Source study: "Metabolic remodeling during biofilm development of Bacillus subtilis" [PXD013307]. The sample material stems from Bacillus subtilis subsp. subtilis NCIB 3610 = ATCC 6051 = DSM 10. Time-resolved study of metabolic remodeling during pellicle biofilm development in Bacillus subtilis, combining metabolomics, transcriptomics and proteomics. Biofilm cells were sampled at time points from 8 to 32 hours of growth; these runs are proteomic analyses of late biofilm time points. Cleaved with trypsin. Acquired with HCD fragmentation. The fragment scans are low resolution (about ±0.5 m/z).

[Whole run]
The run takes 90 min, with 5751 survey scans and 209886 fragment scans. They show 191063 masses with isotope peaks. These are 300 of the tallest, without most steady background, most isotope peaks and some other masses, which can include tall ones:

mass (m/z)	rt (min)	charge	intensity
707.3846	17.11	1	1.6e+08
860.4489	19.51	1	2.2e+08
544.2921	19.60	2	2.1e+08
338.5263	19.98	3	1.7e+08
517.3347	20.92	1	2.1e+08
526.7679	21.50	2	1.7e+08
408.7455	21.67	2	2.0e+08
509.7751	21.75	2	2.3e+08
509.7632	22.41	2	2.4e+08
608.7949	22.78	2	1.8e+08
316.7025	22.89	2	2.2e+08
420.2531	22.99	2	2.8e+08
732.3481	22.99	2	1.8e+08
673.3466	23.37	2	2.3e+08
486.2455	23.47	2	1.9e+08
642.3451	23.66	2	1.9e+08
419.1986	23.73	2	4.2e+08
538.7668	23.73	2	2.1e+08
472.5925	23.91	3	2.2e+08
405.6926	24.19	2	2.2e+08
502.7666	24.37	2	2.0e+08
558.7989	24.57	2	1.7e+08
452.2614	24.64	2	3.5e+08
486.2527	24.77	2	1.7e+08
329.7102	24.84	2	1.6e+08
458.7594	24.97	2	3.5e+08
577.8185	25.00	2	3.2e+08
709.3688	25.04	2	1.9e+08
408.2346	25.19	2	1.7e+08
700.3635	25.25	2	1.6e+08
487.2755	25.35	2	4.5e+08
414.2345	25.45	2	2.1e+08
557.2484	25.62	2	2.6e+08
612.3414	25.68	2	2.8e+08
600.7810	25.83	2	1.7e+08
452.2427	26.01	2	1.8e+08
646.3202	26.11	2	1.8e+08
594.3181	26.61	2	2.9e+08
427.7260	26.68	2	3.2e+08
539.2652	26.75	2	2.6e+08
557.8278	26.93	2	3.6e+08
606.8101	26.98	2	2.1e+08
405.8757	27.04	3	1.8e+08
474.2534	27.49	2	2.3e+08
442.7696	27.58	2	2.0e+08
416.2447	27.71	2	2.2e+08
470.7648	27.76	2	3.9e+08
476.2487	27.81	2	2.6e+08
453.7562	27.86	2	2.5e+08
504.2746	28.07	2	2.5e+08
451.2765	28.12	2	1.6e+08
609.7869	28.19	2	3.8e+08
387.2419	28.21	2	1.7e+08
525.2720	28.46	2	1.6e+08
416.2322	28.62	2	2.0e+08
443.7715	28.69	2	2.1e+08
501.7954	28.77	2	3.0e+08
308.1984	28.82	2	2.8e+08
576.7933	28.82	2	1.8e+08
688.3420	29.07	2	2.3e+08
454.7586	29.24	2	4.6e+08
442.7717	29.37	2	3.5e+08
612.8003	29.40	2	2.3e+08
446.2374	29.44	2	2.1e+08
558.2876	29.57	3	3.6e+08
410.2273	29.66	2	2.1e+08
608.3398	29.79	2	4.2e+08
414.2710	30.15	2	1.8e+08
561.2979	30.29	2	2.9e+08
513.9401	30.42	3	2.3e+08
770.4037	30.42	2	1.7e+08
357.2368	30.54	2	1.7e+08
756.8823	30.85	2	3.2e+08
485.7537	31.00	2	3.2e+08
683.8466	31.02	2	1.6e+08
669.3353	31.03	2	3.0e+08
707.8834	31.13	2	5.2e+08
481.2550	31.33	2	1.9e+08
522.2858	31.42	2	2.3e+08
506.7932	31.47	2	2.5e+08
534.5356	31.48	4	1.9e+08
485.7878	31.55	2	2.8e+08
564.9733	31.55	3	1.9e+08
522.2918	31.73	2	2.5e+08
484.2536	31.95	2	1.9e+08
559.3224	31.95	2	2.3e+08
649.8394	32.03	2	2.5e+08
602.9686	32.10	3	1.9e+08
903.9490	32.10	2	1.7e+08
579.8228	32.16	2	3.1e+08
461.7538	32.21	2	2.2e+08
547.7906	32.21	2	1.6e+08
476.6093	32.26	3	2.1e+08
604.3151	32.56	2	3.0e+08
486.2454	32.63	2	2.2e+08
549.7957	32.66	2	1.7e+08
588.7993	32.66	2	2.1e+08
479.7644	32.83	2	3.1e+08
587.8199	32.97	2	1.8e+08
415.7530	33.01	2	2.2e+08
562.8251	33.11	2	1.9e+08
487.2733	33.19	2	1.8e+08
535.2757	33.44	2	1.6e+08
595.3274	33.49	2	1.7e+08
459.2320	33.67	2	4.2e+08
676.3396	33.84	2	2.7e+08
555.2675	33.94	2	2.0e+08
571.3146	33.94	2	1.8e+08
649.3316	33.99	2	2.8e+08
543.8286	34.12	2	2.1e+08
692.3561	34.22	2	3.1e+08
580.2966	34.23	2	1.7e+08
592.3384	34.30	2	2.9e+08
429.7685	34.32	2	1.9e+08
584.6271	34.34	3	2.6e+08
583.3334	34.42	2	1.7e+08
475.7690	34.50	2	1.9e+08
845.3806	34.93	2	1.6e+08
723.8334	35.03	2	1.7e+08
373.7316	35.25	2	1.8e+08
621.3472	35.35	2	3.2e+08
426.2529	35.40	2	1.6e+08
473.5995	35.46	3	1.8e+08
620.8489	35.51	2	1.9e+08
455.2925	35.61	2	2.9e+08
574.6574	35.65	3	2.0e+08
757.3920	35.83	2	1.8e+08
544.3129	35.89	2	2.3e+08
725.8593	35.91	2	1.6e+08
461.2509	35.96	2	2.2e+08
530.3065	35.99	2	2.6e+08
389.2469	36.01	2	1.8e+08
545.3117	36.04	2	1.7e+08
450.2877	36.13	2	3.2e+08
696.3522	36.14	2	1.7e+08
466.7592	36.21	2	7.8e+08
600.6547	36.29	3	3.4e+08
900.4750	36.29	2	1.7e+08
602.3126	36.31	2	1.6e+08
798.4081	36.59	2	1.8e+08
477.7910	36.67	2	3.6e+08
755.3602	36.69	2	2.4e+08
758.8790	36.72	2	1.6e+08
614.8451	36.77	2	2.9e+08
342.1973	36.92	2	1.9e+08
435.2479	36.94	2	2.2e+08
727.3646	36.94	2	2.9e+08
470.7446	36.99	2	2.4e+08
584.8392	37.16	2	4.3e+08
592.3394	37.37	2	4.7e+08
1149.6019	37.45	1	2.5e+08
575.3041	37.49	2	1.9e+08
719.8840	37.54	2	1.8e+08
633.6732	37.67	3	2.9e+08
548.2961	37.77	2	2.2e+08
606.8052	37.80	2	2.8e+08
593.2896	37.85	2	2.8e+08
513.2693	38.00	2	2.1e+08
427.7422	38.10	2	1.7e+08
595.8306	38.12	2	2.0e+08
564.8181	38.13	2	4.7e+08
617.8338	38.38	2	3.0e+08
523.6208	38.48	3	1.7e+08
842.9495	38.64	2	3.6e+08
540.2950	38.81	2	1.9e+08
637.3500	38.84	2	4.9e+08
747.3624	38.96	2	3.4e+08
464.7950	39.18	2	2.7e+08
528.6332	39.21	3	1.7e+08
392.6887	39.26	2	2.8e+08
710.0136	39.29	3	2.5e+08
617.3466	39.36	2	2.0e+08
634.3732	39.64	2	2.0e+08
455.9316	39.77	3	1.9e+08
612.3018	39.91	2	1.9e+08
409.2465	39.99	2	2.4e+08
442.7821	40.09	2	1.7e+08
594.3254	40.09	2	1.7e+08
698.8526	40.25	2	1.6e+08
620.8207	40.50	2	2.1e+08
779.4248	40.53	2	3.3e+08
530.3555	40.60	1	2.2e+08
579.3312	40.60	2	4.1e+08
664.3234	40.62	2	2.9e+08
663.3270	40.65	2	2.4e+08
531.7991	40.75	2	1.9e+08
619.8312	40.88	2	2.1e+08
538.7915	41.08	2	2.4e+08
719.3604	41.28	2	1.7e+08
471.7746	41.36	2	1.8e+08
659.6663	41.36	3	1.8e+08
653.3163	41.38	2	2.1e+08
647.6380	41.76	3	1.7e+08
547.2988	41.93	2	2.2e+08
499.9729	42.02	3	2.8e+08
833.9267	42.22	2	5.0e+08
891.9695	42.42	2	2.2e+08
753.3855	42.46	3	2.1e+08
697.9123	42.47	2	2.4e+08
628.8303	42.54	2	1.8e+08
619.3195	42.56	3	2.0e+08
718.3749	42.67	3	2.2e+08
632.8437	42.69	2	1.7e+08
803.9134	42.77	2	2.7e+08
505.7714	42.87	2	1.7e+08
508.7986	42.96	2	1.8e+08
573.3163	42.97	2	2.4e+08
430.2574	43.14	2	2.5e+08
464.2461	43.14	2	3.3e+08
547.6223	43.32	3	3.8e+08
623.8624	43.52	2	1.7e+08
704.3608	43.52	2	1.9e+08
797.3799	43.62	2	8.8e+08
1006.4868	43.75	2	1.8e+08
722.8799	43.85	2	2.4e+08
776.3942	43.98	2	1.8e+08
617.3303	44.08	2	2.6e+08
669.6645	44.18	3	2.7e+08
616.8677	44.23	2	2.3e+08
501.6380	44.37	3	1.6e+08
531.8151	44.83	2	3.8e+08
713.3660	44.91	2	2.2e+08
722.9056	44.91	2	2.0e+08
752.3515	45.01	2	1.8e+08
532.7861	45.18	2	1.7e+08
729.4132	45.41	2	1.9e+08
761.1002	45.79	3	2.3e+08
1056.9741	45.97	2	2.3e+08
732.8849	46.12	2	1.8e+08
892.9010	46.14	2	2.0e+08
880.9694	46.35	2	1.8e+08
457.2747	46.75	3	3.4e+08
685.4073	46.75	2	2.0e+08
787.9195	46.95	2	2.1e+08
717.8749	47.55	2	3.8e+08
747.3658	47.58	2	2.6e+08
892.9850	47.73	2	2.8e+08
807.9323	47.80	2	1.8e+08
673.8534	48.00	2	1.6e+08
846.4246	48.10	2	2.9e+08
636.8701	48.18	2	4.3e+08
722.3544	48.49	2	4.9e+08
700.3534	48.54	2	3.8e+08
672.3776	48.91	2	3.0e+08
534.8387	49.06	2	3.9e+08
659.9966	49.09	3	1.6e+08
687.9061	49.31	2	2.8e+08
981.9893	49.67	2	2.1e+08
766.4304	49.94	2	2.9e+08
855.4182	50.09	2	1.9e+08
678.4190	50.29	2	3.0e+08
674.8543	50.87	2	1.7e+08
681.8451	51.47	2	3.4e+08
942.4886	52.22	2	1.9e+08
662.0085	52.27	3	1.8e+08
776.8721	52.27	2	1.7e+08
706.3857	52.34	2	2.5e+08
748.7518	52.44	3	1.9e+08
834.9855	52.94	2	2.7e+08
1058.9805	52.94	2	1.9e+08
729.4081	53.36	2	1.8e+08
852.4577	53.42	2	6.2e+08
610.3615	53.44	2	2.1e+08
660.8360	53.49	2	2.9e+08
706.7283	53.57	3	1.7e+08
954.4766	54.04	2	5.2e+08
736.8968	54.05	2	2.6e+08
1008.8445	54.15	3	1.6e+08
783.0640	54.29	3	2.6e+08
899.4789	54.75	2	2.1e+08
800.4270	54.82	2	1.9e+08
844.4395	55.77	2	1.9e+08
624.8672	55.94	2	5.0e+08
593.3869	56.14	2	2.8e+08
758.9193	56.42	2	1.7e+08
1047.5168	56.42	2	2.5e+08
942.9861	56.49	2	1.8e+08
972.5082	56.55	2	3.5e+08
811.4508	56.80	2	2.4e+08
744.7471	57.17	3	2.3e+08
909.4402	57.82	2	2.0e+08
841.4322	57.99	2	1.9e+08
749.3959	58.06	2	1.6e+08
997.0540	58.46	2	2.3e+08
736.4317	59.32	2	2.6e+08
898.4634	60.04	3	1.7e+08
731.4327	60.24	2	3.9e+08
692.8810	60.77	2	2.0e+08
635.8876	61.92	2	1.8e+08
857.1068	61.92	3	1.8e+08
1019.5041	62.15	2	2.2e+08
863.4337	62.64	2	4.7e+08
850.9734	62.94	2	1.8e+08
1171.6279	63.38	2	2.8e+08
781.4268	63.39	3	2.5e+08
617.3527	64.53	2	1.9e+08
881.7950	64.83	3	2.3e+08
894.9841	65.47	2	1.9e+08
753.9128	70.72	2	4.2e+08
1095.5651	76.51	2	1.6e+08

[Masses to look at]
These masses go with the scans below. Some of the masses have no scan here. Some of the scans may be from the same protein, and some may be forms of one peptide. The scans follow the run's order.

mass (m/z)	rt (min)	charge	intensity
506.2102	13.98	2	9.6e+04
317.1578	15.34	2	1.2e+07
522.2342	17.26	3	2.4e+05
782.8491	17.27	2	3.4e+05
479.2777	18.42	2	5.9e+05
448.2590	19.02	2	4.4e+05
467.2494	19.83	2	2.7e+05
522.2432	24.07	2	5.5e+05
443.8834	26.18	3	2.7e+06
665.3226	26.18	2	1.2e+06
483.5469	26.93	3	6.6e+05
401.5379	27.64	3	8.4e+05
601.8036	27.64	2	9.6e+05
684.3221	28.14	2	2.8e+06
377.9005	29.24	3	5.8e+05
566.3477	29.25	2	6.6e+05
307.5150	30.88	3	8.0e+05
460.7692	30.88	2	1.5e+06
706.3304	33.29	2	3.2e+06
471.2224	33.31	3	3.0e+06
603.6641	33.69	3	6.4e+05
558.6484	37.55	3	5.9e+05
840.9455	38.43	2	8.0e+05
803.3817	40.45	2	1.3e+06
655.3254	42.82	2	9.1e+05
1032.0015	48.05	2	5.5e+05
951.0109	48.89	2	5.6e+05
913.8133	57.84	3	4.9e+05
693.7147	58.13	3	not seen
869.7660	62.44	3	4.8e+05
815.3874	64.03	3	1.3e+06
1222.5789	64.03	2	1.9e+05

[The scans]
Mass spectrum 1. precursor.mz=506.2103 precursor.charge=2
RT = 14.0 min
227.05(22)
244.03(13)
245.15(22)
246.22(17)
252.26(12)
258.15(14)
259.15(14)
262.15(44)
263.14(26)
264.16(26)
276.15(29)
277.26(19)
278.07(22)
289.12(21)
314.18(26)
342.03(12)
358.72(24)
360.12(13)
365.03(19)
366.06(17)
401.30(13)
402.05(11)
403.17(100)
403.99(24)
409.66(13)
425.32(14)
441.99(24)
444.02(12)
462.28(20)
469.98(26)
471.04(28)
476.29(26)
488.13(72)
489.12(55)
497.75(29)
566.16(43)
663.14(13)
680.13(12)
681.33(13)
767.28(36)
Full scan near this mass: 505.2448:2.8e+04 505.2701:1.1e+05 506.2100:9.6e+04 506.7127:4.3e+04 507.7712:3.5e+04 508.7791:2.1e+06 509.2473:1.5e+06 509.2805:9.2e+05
Sequences that fit: {"EDSNYNNR": "99%"}
Source protein: Two-component system WalR/WalK regulatory protein YycH (yycH, Q794W0)
Fragment assignments:
289.12,y2+
403.17,y3+
566.16,y4+
680.13,y5+
767.28,y6+
245.15,b2+
227.05,b2-H2O+
403.99,y3+ M+1

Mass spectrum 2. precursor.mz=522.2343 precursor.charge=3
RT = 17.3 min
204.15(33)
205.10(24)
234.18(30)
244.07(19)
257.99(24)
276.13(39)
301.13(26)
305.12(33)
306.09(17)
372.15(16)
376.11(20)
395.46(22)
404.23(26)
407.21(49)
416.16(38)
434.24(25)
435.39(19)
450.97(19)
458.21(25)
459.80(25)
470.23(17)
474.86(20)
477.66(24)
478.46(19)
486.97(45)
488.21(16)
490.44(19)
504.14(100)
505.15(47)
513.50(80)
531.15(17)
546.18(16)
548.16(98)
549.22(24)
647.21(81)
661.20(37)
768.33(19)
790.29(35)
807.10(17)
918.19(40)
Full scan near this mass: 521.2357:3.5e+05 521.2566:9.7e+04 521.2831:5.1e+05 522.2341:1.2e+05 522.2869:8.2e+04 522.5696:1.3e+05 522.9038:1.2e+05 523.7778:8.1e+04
Sequences that fit: {"SSYHADEQVNEASK": "99%"}
Source protein: Lipoyl synthase (lipA, O32129)
Fragment assignments:
234.18,y2+
305.12,y3+
434.24,y4+
548.16,y5+
647.21,y6+
546.18,b5+
661.20,b6+
790.29,b7+
395.46,b7++
918.19,b8+
459.80,b8++
531.15,y5-NH3+
549.22,y5+ M+1

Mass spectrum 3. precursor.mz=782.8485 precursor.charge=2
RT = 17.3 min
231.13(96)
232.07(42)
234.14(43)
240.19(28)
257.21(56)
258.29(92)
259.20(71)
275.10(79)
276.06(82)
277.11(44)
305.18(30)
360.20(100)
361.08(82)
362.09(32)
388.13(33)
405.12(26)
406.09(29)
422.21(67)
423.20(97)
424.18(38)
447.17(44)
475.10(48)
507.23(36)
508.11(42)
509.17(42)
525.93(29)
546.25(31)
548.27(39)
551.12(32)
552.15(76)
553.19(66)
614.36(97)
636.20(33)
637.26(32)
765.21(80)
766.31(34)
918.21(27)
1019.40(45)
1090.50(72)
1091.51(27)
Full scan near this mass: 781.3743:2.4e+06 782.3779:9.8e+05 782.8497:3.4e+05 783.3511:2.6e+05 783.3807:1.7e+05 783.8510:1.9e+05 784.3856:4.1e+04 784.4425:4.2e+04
Same neutral mass as scan 2, in a different charge state and at about the same time. Recurring here: that scan's b5+, b8+, y2+, y3+ and y5+.
Sequences that fit: {"SSYHADEQVNEASK": "99%"}
Source protein: Lipoyl synthase (lipA, O32129)
Fragment assignments:
234.14,y2+
305.18,y3+
548.27,y5+
388.13,y7++
1019.40,y9+
1090.50,y10+
614.36,y11++
475.10,b4+
546.25,b5+
918.21,b8+
1091.51,y10+ M+1

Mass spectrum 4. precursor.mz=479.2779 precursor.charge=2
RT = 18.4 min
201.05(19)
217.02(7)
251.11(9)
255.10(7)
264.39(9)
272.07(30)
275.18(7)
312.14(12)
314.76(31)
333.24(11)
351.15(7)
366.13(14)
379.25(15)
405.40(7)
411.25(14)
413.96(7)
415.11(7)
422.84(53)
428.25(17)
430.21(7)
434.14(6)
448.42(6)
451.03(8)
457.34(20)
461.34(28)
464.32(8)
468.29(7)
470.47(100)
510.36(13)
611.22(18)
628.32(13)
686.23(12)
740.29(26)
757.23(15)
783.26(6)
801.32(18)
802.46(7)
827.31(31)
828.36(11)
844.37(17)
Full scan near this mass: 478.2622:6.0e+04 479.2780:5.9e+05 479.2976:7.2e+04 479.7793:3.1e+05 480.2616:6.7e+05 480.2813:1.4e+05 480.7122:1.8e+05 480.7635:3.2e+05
Sequences that fit: {"LSETVRPR": "99%"}
Source protein: Two-component system WalR/WalK regulatory protein YycH (yycH, Q794W0)
Fragment assignments:
272.07,y2+
428.25,y3+
264.39,y4++
628.32,y5+
314.76,y5++
757.23,y6+
379.25,y6++
844.37,y7+
422.84,y7++
201.05,b2+
686.23,b6+
783.26,b7+
255.10,y2-NH3+
411.25,y3-NH3+
740.29,y6-NH3+
827.31,y7-NH3+
312.14,b3-H2O+
470.47,precursor-H2O++
828.36,y7-NH3+ M+1

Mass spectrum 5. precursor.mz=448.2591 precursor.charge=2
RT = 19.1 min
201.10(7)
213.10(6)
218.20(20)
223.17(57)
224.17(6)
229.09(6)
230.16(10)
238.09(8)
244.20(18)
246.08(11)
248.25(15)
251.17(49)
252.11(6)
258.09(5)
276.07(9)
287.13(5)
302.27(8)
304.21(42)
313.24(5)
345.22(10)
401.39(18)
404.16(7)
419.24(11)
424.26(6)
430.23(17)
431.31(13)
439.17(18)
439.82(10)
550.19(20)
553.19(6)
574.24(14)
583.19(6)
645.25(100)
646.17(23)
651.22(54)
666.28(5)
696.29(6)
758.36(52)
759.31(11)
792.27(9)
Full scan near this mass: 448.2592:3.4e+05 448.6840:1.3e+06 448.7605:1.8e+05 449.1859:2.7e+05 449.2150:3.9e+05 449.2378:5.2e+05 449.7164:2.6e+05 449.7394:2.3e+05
Sequences that fit: {"HLASQALR": "98%"}
Source protein: Calcium-transporting ATPase (yloB, O34431)
Fragment assignments:
244.20,y4++
574.24,y5+
645.25,y6+
758.36,y7+
251.17,b2+
304.21,b3-H2O+
223.17,a2+
439.17,precursor-H2O++
646.17,y6+ M+1
759.31,y7+ M+1

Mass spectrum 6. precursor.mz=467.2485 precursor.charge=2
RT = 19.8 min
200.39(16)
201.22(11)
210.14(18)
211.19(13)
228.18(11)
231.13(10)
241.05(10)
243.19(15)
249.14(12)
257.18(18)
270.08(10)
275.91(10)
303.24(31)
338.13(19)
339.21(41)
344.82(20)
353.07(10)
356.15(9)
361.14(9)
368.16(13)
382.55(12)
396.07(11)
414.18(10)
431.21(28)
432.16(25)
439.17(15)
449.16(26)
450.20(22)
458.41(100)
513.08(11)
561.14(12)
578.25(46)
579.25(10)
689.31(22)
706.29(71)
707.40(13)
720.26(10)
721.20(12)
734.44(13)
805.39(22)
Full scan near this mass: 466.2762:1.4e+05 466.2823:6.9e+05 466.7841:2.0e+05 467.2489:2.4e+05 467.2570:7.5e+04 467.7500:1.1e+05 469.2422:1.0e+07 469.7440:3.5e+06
Sequences that fit: {"QVQFQQR": "99%"}
Source protein: Two-component system WalR/WalK regulatory protein YycH (yycH, Q794W0)
Fragment assignments:
303.24,y2+
431.21,y3+
578.25,y4+
706.29,y5+
805.39,y6+
228.18,b2+
356.15,b3+
414.18,y3-NH3+
689.31,y5-NH3+
210.14,b2-H2O+
338.13,b3-H2O+
339.21,b3-NH3+
458.41,precursor-H2O++
579.25,y4+ M+1
707.40,y5+ M+1

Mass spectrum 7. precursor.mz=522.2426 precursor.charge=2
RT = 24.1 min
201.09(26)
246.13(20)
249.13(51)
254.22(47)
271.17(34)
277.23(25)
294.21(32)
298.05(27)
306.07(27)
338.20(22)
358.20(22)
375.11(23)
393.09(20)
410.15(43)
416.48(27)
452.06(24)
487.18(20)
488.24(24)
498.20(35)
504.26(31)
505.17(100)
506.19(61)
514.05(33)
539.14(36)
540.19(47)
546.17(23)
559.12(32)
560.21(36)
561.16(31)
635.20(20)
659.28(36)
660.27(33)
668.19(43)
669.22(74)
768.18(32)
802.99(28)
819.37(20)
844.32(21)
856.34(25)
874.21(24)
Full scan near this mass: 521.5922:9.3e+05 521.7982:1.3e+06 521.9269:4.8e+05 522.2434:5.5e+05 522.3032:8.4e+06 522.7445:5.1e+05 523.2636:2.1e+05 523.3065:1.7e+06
Sequences that fit: {"EFVESNYR": "99%"}
Source protein: Calcium-transporting ATPase (yloB, O34431)
Fragment assignments:
338.20,y2+
452.06,y3+
539.14,y4+
668.19,y5+
277.23,b2+
505.17,b4+
358.20,b3-H2O+
487.18,b4-H2O+
249.13,a2+

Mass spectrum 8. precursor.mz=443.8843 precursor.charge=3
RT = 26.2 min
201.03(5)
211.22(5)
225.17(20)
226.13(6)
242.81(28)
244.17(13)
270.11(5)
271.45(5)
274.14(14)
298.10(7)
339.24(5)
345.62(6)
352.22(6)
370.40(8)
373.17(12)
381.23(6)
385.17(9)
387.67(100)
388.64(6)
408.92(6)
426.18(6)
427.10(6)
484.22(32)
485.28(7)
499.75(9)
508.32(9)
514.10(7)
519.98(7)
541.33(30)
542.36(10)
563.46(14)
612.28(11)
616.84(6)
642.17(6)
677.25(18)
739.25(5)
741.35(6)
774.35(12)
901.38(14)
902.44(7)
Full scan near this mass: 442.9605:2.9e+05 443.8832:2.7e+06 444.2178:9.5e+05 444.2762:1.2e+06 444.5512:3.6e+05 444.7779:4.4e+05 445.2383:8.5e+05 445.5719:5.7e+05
Sequences that fit: {"GFSHC[Carbamidomethyl]EAGPLVR": "99%"}
Source protein: Lipoyl synthase (lipA, O32129)
Fragment assignments:
274.14,y2+
484.22,y4+
242.81,y4++
541.33,y5+
612.28,y6+
741.35,y7+
901.38,y8+
563.46,y10++
485.28,y4+ M+1
542.36,y5+ M+1
902.44,y8+ M+1

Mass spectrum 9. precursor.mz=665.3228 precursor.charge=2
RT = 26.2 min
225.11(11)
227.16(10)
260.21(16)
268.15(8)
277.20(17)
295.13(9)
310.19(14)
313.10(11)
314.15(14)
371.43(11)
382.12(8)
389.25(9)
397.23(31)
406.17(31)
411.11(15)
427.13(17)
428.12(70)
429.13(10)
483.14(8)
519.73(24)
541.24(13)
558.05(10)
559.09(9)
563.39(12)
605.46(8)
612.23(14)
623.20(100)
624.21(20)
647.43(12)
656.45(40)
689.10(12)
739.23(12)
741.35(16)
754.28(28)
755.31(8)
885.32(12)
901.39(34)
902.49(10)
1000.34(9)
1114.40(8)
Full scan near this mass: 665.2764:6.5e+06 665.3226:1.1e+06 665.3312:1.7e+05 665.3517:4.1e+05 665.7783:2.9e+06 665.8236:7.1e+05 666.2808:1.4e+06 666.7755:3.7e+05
Same neutral mass as scan 8, at another charge and at about the same time. Shared peaks include scan 8's y5+, y6+, y7+, y8+ and y10++.
Sequences that fit: {"GFSHC[Carbamidomethyl]EAGPLVR": "99%"}
Source protein: Lipoyl synthase (lipA, O32129)
Fragment assignments:
541.24,y5+
612.23,y6+
741.35,y7+
371.43,y7++
901.39,y8+
563.39,y10++
411.11,b4-H2O+
519.73,y9++ or b10-H2O++
656.45,precursor-H2O++
902.49,y8+ M+1

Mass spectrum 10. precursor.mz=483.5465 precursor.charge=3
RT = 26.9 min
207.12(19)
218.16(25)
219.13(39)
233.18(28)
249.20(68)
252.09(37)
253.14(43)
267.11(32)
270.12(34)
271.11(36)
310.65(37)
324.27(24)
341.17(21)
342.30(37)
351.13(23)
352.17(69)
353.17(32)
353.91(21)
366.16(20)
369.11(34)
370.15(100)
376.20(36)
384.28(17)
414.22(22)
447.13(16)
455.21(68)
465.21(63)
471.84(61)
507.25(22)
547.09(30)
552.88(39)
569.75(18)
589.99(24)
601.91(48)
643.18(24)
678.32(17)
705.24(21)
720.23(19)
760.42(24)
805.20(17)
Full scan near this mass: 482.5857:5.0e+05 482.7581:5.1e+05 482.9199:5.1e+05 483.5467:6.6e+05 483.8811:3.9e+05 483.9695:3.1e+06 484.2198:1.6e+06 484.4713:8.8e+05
Sequences that fit: {"DMFIHDDGAHYK": "90%"}
Source protein: Two-component system WalR/WalK regulatory protein YycH (yycH, Q794W0)
Fragment assignments:
447.13,y3+
805.20,y7+
471.84,y8++
601.91,y10++
507.25,b4+
219.13,a2+
366.16,a3+

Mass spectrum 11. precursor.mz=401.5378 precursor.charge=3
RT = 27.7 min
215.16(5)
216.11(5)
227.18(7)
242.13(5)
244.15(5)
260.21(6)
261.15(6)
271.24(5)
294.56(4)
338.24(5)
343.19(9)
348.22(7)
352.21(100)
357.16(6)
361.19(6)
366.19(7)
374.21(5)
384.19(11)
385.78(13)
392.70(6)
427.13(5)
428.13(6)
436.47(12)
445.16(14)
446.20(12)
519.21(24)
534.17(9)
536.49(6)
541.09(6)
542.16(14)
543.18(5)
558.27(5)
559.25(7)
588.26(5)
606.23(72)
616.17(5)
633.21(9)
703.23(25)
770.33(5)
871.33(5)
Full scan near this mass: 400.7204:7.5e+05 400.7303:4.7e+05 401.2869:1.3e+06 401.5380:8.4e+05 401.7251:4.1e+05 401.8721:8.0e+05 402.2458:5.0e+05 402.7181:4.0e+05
Sequences that fit: {"MTVTHVWSGGK": "99%"}
Source protein: Calcium-transporting ATPase (yloB, O34431)
Fragment assignments:
261.15,y3+
348.22,y4+
534.17,y5+
633.21,y6+
770.33,y7+
385.78,y7++
871.33,y8+
436.47,y8++
536.49,y10++
244.15,y3-NH3+
352.21,y10-H2O+++ or y10-NH3+++

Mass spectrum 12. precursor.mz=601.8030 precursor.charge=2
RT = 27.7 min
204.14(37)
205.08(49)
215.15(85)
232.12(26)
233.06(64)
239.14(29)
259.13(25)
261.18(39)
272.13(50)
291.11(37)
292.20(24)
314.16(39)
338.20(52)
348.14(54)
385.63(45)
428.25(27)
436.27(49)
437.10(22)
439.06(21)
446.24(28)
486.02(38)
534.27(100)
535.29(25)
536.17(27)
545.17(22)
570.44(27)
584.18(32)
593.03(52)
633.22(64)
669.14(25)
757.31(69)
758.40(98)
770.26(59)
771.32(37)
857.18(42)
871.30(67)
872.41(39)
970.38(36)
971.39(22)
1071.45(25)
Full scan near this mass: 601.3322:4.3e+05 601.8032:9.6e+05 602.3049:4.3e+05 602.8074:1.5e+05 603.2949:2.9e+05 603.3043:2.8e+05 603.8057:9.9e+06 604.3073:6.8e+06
The same neutral mass as scan 11, at another charge and at about the same time. Shared peaks include that scan's y4+, y5+, y6+, y7+, y7++, y8+, y8++ and y10++.
Sequences that fit: {"MTVTHVWSGGK": "99%"}
Source protein: Calcium-transporting ATPase (yloB, O34431)
Fragment assignments:
204.14,y2+
261.18,y3+
348.14,y4+
534.27,y5+
633.22,y6+
770.26,y7+
385.63,y7++
871.30,y8+
436.27,y8++
970.38,y9+
486.02,y9++
1071.45,y10+
536.17,y10++
233.06,b2+
570.44,b5+
669.14,b6+
428.25,b7++
314.16,b3-H2O+
205.08,a2+
593.03,precursor-H2O++
535.29,y5+ M+1
771.32,y7+ M+1
872.41,y8+ M+1
971.39,y9+ M+1

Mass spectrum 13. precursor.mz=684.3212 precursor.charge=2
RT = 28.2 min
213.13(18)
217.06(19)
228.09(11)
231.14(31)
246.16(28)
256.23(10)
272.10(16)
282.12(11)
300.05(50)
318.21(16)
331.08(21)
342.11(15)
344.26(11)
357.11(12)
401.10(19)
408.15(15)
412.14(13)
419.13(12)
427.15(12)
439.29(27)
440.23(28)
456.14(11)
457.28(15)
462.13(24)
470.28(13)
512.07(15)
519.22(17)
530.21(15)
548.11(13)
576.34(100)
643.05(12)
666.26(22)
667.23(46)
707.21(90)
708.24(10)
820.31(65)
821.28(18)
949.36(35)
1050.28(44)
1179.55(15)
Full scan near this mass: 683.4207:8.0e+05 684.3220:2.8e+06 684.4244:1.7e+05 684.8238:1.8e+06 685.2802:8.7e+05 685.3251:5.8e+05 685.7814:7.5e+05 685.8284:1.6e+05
Sequences that fit: {"TSETELMGGSEVK": "99%"}
Source protein: Two-component system WalR/WalK regulatory protein YycH (yycH, Q794W0)
Fragment assignments:
246.16,y2+
462.13,y4+
519.22,y5+
576.34,y6+
707.21,y7+
820.31,y8+
949.36,y9+
1050.28,y10+
1179.55,y11+
318.21,b3+
419.13,b4+
548.11,b5+
228.09,y2-H2O+
357.11,y3-H2O+
300.05,b3-H2O+
401.10,b4-H2O+
530.21,b5-H2O+
708.24,y7+ M+1
821.28,y8+ M+1

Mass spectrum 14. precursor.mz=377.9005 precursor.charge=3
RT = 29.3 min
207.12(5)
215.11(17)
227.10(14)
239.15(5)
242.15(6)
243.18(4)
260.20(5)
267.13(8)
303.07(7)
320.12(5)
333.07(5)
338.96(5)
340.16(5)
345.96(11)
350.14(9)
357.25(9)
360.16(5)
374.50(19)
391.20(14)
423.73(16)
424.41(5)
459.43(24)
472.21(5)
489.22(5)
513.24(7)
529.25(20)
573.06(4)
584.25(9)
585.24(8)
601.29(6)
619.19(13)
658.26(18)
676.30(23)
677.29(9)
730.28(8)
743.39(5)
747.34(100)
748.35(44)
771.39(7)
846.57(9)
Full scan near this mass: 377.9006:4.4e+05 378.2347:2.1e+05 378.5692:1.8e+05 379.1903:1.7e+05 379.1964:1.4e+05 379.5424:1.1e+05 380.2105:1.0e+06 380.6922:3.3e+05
Sequences that fit: {"TIAVAYRPIK": "99%"}
Source protein: Calcium-transporting ATPase (yloB, O34431)
Fragment assignments:
260.20,y2+
357.25,y3+
513.24,y4+
676.30,y5+
747.34,y6+
374.50,y6++
846.57,y7+
423.73,y7++
459.43,y8++
215.11,b2+
619.19,b6+
242.15,y2-H2O+
340.16,y3-NH3+
730.28,y6-NH3+
601.29,b6-H2O+
677.29,y5+ M+1
748.35,y6+ M+1

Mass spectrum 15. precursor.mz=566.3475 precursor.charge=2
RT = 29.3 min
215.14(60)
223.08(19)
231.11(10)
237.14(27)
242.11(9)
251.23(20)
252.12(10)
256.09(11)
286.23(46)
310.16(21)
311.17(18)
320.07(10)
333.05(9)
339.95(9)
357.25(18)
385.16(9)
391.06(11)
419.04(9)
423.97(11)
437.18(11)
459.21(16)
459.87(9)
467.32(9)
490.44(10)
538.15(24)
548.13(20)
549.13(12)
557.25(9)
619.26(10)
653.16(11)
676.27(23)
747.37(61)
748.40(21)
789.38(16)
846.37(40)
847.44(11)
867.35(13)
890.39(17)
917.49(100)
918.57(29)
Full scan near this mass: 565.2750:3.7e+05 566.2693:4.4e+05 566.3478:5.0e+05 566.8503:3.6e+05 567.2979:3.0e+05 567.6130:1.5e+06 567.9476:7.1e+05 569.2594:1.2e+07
The same neutral mass as scan 14, at another charge and at about the same time. Shared peaks include scan 14's b2+, b6+, y3+, y5+, y6+, y7+, y7++ and y8++.
Sequences that fit: {"TIAVAYRPIK": "99%"}
Source protein: Calcium-transporting ATPase (yloB, O34431)
Fragment assignments:
357.25,y3+
676.27,y5+
747.37,y6+
846.37,y7+
423.97,y7++
917.49,y8+
459.21,y8++
215.14,b2+
286.23,b3+
385.16,b4+
619.26,b6+
242.11,y2-H2O+
557.25,precursor-H2O++
748.40,y6+ M+1
847.44,y7+ M+1
918.57,y8+ M+1

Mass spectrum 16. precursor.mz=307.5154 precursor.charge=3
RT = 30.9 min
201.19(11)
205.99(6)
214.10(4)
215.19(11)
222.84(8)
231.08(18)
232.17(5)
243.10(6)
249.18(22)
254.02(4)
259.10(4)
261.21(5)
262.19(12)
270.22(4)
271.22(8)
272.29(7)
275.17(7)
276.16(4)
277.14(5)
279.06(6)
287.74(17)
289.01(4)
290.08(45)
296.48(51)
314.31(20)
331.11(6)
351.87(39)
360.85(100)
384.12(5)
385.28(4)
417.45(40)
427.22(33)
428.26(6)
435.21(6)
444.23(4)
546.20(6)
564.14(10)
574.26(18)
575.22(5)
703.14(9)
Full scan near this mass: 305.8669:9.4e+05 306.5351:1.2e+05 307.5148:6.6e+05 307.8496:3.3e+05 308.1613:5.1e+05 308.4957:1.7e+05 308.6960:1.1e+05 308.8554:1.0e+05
Sequences that fit: {"SLEFLRR": "99%"}
Source protein: Lipoyl synthase (lipA, O32129)
Fragment assignments:
331.11,y2+
444.23,y3+
222.84,y3++
296.48,y4++
360.85,y5++
417.45,y6++
201.19,b2+
314.31,y2-NH3+
574.26,y4-NH3+
351.87,y5-H2O++
575.22,y4-NH3+ M+1

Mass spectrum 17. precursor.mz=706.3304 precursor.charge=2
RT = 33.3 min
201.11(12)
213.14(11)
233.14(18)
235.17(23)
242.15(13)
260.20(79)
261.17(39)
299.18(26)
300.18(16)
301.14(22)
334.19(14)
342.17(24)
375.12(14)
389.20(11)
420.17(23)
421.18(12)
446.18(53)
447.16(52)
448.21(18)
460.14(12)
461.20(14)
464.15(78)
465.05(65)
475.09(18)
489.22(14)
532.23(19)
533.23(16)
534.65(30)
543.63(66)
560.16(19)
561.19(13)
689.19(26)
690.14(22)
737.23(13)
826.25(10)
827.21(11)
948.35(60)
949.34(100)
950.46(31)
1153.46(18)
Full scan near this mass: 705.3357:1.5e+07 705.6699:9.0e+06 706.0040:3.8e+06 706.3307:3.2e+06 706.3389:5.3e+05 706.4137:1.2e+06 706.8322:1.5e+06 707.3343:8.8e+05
Sequences that fit: {"YYHPDEFAELK": "99%"}
Source protein: Lipoyl synthase (lipA, O32129)
Fragment assignments:
260.20,y2+
389.20,y3+
460.14,y4+
948.35,y8+
475.09,y8++
543.63,y9++
464.15,b3+
242.15,y2-H2O+
446.18,b3-H2O+
299.18,a2+

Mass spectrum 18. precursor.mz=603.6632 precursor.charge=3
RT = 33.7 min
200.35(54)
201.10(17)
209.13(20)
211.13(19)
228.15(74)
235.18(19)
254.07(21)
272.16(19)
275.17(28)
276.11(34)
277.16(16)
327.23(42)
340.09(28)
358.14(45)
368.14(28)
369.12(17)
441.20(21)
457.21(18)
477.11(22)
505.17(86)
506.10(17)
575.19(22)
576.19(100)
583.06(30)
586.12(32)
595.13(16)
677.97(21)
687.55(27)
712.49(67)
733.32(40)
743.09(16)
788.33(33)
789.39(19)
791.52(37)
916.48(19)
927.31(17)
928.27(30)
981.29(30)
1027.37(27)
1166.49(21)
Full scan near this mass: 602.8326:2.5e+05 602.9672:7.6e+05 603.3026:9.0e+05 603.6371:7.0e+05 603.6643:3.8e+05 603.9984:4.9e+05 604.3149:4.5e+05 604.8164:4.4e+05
Sequences that fit: {"NLVQSTSYQTGELIKK": "99%"}
Source protein: Two-component system WalR/WalK regulatory protein YycH (yycH, Q794W0)
Fragment assignments:
275.17,y2+
687.55,y6+
788.33,y7+
916.48,y8+
1166.49,y10+
677.97,y12++
791.52,y14++
228.15,b2+
327.23,b3+
211.13,b2-NH3+
200.35,a2+
789.39,y7+ M+1

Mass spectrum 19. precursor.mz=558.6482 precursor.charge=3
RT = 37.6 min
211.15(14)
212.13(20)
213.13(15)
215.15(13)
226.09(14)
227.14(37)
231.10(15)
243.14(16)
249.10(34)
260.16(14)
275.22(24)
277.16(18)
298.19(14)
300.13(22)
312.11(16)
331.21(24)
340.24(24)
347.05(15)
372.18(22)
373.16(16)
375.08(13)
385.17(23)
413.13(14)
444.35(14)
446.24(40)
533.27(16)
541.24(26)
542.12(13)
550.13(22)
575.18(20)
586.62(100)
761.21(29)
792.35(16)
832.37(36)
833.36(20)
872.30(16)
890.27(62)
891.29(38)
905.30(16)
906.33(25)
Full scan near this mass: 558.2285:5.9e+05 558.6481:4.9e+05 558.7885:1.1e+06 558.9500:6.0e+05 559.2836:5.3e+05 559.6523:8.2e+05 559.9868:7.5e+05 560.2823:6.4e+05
Sequences that fit: {"EFLLPNKPLTMDKK": "90%"}
Source protein: Two-component system WalR/WalK regulatory protein YycH (yycH, Q794W0)
Fragment assignments:
275.22,y2+
832.37,y7+
586.62,y10++
277.16,b2+
249.10,a2+
372.18,b3-H2O+ or y3-H2O+
833.36,y7+ M+1

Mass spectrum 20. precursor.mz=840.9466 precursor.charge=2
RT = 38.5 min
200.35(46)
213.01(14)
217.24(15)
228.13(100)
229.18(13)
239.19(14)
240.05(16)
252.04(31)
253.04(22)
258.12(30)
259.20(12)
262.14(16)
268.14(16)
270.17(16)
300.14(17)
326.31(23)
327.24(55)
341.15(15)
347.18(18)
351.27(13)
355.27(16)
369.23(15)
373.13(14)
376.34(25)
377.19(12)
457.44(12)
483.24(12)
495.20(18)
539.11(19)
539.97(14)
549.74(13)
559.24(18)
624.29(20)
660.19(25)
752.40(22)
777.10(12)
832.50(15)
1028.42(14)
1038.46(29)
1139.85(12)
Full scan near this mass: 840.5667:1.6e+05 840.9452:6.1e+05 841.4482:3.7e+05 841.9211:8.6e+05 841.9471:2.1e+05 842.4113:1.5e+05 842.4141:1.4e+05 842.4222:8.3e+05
Against scan 18, this peptide measures about 128.09 Da lighter. Shared peaks include that scan's b2+ and b3+. Shifted by that mass: that scan's y6+ to 559.24 (y5+ here), y7+ to 660.19 (y6+ here), y10+ to 1038.46 (y9+ here).
Sequences that fit: {"NLVQSTSYQTGELIK": "99%"}
Source protein: Two-component system WalR/WalK regulatory protein YycH (yycH, Q794W0)
Fragment assignments:
373.13,y3+
559.24,y5+
660.19,y6+
1038.46,y9+
228.13,b2+
327.24,b3+
355.27,y3-H2O+
200.35,a2+

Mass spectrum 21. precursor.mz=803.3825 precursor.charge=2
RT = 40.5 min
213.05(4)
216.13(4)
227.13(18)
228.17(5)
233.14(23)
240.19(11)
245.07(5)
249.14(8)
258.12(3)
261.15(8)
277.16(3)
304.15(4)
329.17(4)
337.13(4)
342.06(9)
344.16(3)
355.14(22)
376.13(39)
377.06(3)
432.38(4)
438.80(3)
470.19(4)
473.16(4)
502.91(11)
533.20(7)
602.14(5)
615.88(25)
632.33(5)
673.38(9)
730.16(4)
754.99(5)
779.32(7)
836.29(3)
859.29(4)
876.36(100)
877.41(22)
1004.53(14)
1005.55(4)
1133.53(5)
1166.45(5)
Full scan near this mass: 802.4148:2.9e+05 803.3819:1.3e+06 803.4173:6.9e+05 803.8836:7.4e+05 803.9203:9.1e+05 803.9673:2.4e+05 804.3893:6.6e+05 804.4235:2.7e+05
Sequences that fit: {"IYYDGSAALFSNER": "90%"}
Source protein: Calcium-transporting ATPase (yloB, O34431)
Fragment assignments:
304.15,y2+
836.29,y7+
1166.45,y11+
277.16,b2+
249.14,a2+

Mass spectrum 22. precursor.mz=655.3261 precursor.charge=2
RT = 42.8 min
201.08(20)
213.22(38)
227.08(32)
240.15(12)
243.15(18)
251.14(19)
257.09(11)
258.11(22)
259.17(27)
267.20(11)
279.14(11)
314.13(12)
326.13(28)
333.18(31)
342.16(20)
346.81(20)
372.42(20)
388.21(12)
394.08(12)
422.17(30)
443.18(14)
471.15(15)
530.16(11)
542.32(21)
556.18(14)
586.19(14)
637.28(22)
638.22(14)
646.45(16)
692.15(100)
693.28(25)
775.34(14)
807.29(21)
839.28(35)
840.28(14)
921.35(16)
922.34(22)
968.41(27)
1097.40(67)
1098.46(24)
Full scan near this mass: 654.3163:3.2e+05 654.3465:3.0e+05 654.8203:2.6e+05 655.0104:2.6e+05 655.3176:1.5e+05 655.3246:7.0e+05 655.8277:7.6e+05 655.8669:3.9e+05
Sequences that fit: {"VIEEFPFDSAR": "99%"}
Source protein: Calcium-transporting ATPase (yloB, O34431)
Fragment assignments:
333.18,y3+
692.15,y6+
346.81,y6++
839.28,y7+
968.41,y8+
1097.40,y9+
213.22,b2+
342.16,b3+
471.15,b4+
314.13,a3+
443.18,a4+
646.45,precursor-H2O++
693.28,y6+ M+1
840.28,y7+ M+1
1098.46,y9+ M+1

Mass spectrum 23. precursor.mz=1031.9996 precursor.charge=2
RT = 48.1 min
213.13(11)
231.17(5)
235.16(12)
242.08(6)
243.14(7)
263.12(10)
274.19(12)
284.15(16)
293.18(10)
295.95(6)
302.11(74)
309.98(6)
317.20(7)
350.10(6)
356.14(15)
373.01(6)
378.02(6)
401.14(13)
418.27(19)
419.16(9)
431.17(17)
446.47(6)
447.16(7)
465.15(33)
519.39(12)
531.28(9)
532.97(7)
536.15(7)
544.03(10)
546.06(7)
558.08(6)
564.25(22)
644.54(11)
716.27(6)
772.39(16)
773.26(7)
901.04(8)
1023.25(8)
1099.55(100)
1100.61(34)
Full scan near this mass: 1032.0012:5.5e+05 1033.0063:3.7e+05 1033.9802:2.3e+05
Sequences that fit: {"DGEYVLDGDPTEGALLTAAR": "99%"}
Source protein: Calcium-transporting ATPase (yloB, O34431)
Fragment assignments:
317.20,y3+
418.27,y4+
531.28,y5+
644.54,y6+
772.39,y8+
1099.55,y11+
302.11,b3+
465.15,b4+
564.25,b5+
401.14,y4-NH3+
284.15,b3-H2O+
447.16,b4-H2O+
274.19,a3+
536.15,a5+
1023.25,precursor-H2O++
773.26,y8+ M+1
1100.61,y11+ M+1

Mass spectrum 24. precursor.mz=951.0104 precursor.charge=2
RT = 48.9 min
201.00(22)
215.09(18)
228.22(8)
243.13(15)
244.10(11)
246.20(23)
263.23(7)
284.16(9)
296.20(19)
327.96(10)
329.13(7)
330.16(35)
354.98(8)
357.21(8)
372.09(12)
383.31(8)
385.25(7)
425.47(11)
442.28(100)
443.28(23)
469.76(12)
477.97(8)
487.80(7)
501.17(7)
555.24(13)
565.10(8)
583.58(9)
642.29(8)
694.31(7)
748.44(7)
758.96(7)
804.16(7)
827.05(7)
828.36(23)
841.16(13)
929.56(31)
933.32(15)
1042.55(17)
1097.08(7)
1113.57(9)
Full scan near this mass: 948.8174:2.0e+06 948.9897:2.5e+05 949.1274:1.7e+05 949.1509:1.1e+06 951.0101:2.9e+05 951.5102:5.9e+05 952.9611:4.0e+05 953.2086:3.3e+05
Sequences that fit: {"SLEIEESALTGESIPVVK": "99%"}
Source protein: Calcium-transporting ATPase (yloB, O34431)
Fragment assignments:
246.20,y2+
442.28,y4+
555.24,y5+
642.29,y6+
828.36,y8+
929.56,y9+
1042.55,y10+
1113.57,y11+
201.00,b2+
330.16,b3+
228.22,y2-H2O+
841.16,b8-H2O+

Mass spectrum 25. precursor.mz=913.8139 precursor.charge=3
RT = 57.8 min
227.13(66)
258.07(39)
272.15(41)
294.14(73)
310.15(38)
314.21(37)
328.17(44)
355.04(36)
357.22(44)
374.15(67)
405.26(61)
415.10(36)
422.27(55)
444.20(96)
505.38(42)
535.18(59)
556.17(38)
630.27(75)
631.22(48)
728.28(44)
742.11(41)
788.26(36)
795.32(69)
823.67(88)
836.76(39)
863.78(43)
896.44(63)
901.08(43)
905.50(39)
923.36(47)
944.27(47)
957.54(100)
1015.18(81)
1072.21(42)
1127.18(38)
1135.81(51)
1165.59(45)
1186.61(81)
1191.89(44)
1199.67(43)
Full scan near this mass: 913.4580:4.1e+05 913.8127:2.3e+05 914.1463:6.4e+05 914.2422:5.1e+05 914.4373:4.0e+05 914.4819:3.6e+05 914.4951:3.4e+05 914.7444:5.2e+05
Sequences that fit: {"TGLPTELDLQEPERVADSVALMNLK": "90%"}
Source protein: Lipoyl synthase (lipA, O32129)
Fragment assignments:
374.15,y3+
505.38,y4+
788.26,y7+
836.76,y15++
1135.81,y20++
1186.61,y21++
823.67,y22+++
272.15,b3+

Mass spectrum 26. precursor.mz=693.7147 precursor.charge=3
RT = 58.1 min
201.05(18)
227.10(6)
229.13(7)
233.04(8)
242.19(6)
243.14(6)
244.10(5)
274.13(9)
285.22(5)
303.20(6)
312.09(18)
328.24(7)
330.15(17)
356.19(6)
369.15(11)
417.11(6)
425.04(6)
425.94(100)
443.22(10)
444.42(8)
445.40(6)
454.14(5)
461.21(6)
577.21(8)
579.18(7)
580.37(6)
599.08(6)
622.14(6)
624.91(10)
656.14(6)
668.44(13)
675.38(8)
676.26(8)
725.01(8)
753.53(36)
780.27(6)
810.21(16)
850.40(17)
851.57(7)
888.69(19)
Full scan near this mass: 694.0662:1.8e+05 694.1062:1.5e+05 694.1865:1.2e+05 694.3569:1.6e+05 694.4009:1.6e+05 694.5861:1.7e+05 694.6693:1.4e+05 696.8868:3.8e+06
Sequences that fit: {"DLTMLGLSGIIDPPRPEVR": "99%"}
Source protein: Calcium-transporting ATPase (yloB, O34431)
Fragment assignments:
274.13,y2+
850.40,y7+
425.94,y7++
624.91,y11++
668.44,y12++
725.01,y13++
810.21,y15++
229.13,b2+
330.15,b3+
461.21,b4+
888.69,b9+
312.09,b3-H2O+
443.22,b4-H2O+
201.05,a2+
753.53,y6+ or y14++
851.57,y7+ M+1

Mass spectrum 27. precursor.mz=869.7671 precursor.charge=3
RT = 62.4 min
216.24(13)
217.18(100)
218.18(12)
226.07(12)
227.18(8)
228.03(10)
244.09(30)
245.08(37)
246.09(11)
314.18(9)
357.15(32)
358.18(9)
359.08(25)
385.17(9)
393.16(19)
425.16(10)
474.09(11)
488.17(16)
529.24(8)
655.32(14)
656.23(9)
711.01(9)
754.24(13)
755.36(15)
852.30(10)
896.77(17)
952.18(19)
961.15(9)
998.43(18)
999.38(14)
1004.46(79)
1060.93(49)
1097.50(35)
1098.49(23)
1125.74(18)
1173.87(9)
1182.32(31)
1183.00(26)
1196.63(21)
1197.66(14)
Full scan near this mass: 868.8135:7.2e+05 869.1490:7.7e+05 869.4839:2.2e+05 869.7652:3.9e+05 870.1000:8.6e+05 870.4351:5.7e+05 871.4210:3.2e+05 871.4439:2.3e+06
Sequences that fit: {"MLNELSQEELSHVVEDVYVFAR": "99%"}
Source protein: Calcium-transporting ATPase (yloB, O34431)
Fragment assignments:
246.09,y2+
393.16,y3+
655.32,y5+
754.24,y6+
998.43,y8+
1097.50,y9+
1196.63,y10+
711.01,y12++
896.77,y15++
1004.46,y17++
1060.93,y18++
1182.32,y20++
245.08,b2+
359.08,b3+
488.17,b4+
852.30,y7-NH3+
217.18,a2+
228.03,y2-H2O+ or b2-NH3+
999.38,y8+ M+1
1098.49,y9+ M+1
1197.66,y10+ M+1

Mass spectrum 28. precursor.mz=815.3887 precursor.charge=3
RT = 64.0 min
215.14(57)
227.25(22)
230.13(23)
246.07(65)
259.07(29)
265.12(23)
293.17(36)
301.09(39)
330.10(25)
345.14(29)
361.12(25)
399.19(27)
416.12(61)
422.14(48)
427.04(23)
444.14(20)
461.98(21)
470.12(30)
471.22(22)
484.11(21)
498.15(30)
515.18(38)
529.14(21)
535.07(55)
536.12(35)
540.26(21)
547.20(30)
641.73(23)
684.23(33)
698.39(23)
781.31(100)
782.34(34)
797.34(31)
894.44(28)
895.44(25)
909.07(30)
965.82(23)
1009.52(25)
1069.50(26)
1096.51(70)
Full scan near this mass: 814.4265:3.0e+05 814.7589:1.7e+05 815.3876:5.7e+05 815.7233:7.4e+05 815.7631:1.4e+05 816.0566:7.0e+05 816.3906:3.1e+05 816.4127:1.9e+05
Sequences that fit: {"VDDNALYEEIWSDLPHWDVK": "99%"}
Source protein: Two-component system WalR/WalK regulatory protein YycH (yycH, Q794W0)
Fragment assignments:
246.07,y2+
361.12,y3+
547.20,y4+
684.23,y5+
781.31,y6+
894.44,y7+
1009.52,y8+
1096.51,y9+
641.73,y10++
698.39,y11++
909.07,y14++
965.82,y15++
215.14,b2+
330.10,b3+
444.14,b4+
515.18,b5+
529.14,y4-H2O+
427.04,b4-NH3+
498.15,b5-NH3+
782.34,y6+ M+1

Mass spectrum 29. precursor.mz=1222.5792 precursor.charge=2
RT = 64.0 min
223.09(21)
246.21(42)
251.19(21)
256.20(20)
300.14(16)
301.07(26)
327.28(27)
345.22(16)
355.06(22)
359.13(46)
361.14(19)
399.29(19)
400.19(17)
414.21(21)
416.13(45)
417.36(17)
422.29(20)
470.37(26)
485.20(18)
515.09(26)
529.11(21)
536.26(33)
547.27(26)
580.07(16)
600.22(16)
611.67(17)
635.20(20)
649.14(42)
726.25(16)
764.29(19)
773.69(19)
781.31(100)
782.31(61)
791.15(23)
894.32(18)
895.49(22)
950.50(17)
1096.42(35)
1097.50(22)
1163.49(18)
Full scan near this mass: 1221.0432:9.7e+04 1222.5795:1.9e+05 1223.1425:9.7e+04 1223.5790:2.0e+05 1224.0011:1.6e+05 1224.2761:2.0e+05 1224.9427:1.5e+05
The same neutral mass as scan 28, at another charge and at about the same time. The peaks in common include that scan's b5+, y2+, y3+, y4+, y6+, y7+ and y9+.
Sequences that fit: {"VDDNALYEEIWSDLPHWDVK": "90%"}
Source protein: Two-component system WalR/WalK regulatory protein YycH (yycH, Q794W0)
Fragment assignments:
246.21,y2+
361.14,y3+
547.27,y4+
781.31,y6+
894.32,y7+
1096.42,y9+
515.09,b5+
791.15,b7+
529.11,y4-H2O+
764.29,y6-NH3+
416.13,a4+
600.22,a6+
782.31,y6+ M+1
1097.50,y9+ M+1

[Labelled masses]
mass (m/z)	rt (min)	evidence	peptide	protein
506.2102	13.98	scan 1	EDSNYNNR	yycH
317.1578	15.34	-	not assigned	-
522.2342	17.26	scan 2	SSYHADEQVNEASK	lipA
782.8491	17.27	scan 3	SSYHADEQVNEASK	lipA
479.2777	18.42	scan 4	LSETVRPR	yycH
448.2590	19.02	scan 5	HLASQALR	yloB
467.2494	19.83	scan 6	QVQFQQR	yycH
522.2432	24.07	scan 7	EFVESNYR	yloB
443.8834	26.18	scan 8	GFSHC[Carbamidomethyl]EAGPLVR	lipA
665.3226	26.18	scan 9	GFSHC[Carbamidomethyl]EAGPLVR	lipA
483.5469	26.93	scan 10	DMFIHDDGAHYK	yycH
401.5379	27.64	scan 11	MTVTHVWSGGK	yloB
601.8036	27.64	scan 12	MTVTHVWSGGK	yloB
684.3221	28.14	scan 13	TSETELMGGSEVK	yycH
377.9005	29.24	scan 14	TIAVAYRPIK	yloB
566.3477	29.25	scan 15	TIAVAYRPIK	yloB
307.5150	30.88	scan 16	SLEFLRR	lipA
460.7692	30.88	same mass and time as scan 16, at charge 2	SLEFLRR	lipA
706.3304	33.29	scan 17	YYHPDEFAELK	lipA
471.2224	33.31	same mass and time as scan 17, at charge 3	YYHPDEFAELK	lipA
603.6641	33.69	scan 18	NLVQSTSYQTGELIKK	yycH
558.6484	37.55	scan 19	EFLLPNKPLTMDKK	yycH
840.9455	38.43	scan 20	NLVQSTSYQTGELIK	yycH
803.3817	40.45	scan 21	IYYDGSAALFSNER	yloB
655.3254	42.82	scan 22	VIEEFPFDSAR	yloB
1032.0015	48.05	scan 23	DGEYVLDGDPTEGALLTAAR	yloB
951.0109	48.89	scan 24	SLEIEESALTGESIPVVK	yloB
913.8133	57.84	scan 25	TGLPTELDLQEPERVADSVALMNLK	lipA
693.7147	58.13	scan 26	DLTMLGLSGIIDPPRPEVR	yloB
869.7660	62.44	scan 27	MLNELSQEELSHVVEDVYVFAR	yloB
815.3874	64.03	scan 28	VDDNALYEEIWSDLPHWDVK	yycH
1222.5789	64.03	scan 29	VDDNALYEEIWSDLPHWDVK	yycH

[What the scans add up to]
- Scans 1, 4, 6, 10, 13, 18, 19, 20, 28 and 29: 9 peptides of Two-component system WalR/WalK regulatory protein YycH (yycH, Q794W0). These scans cover residues 56-95, 215-228, 253-260, 278-300 and 377-389 of its 455 residues.
- Scans 2, 3, 8, 9, 16, 17 and 25: 5 peptides of Lipoyl synthase (lipA, O32129). These scans cover residues 78-102, 186-192, 250-260 and 267-292 of its 298 residues.
- Scans 5, 7, 11, 12, 14, 15, 21, 22, 23, 24, 26 and 27: 10 peptides of Calcium-transporting ATPase (yloB, O34431). These scans cover residues 157-174, 336-346, 395-414, 421-439, 471-484, 494-511, 524-542 and 587-608 of its 890 residues.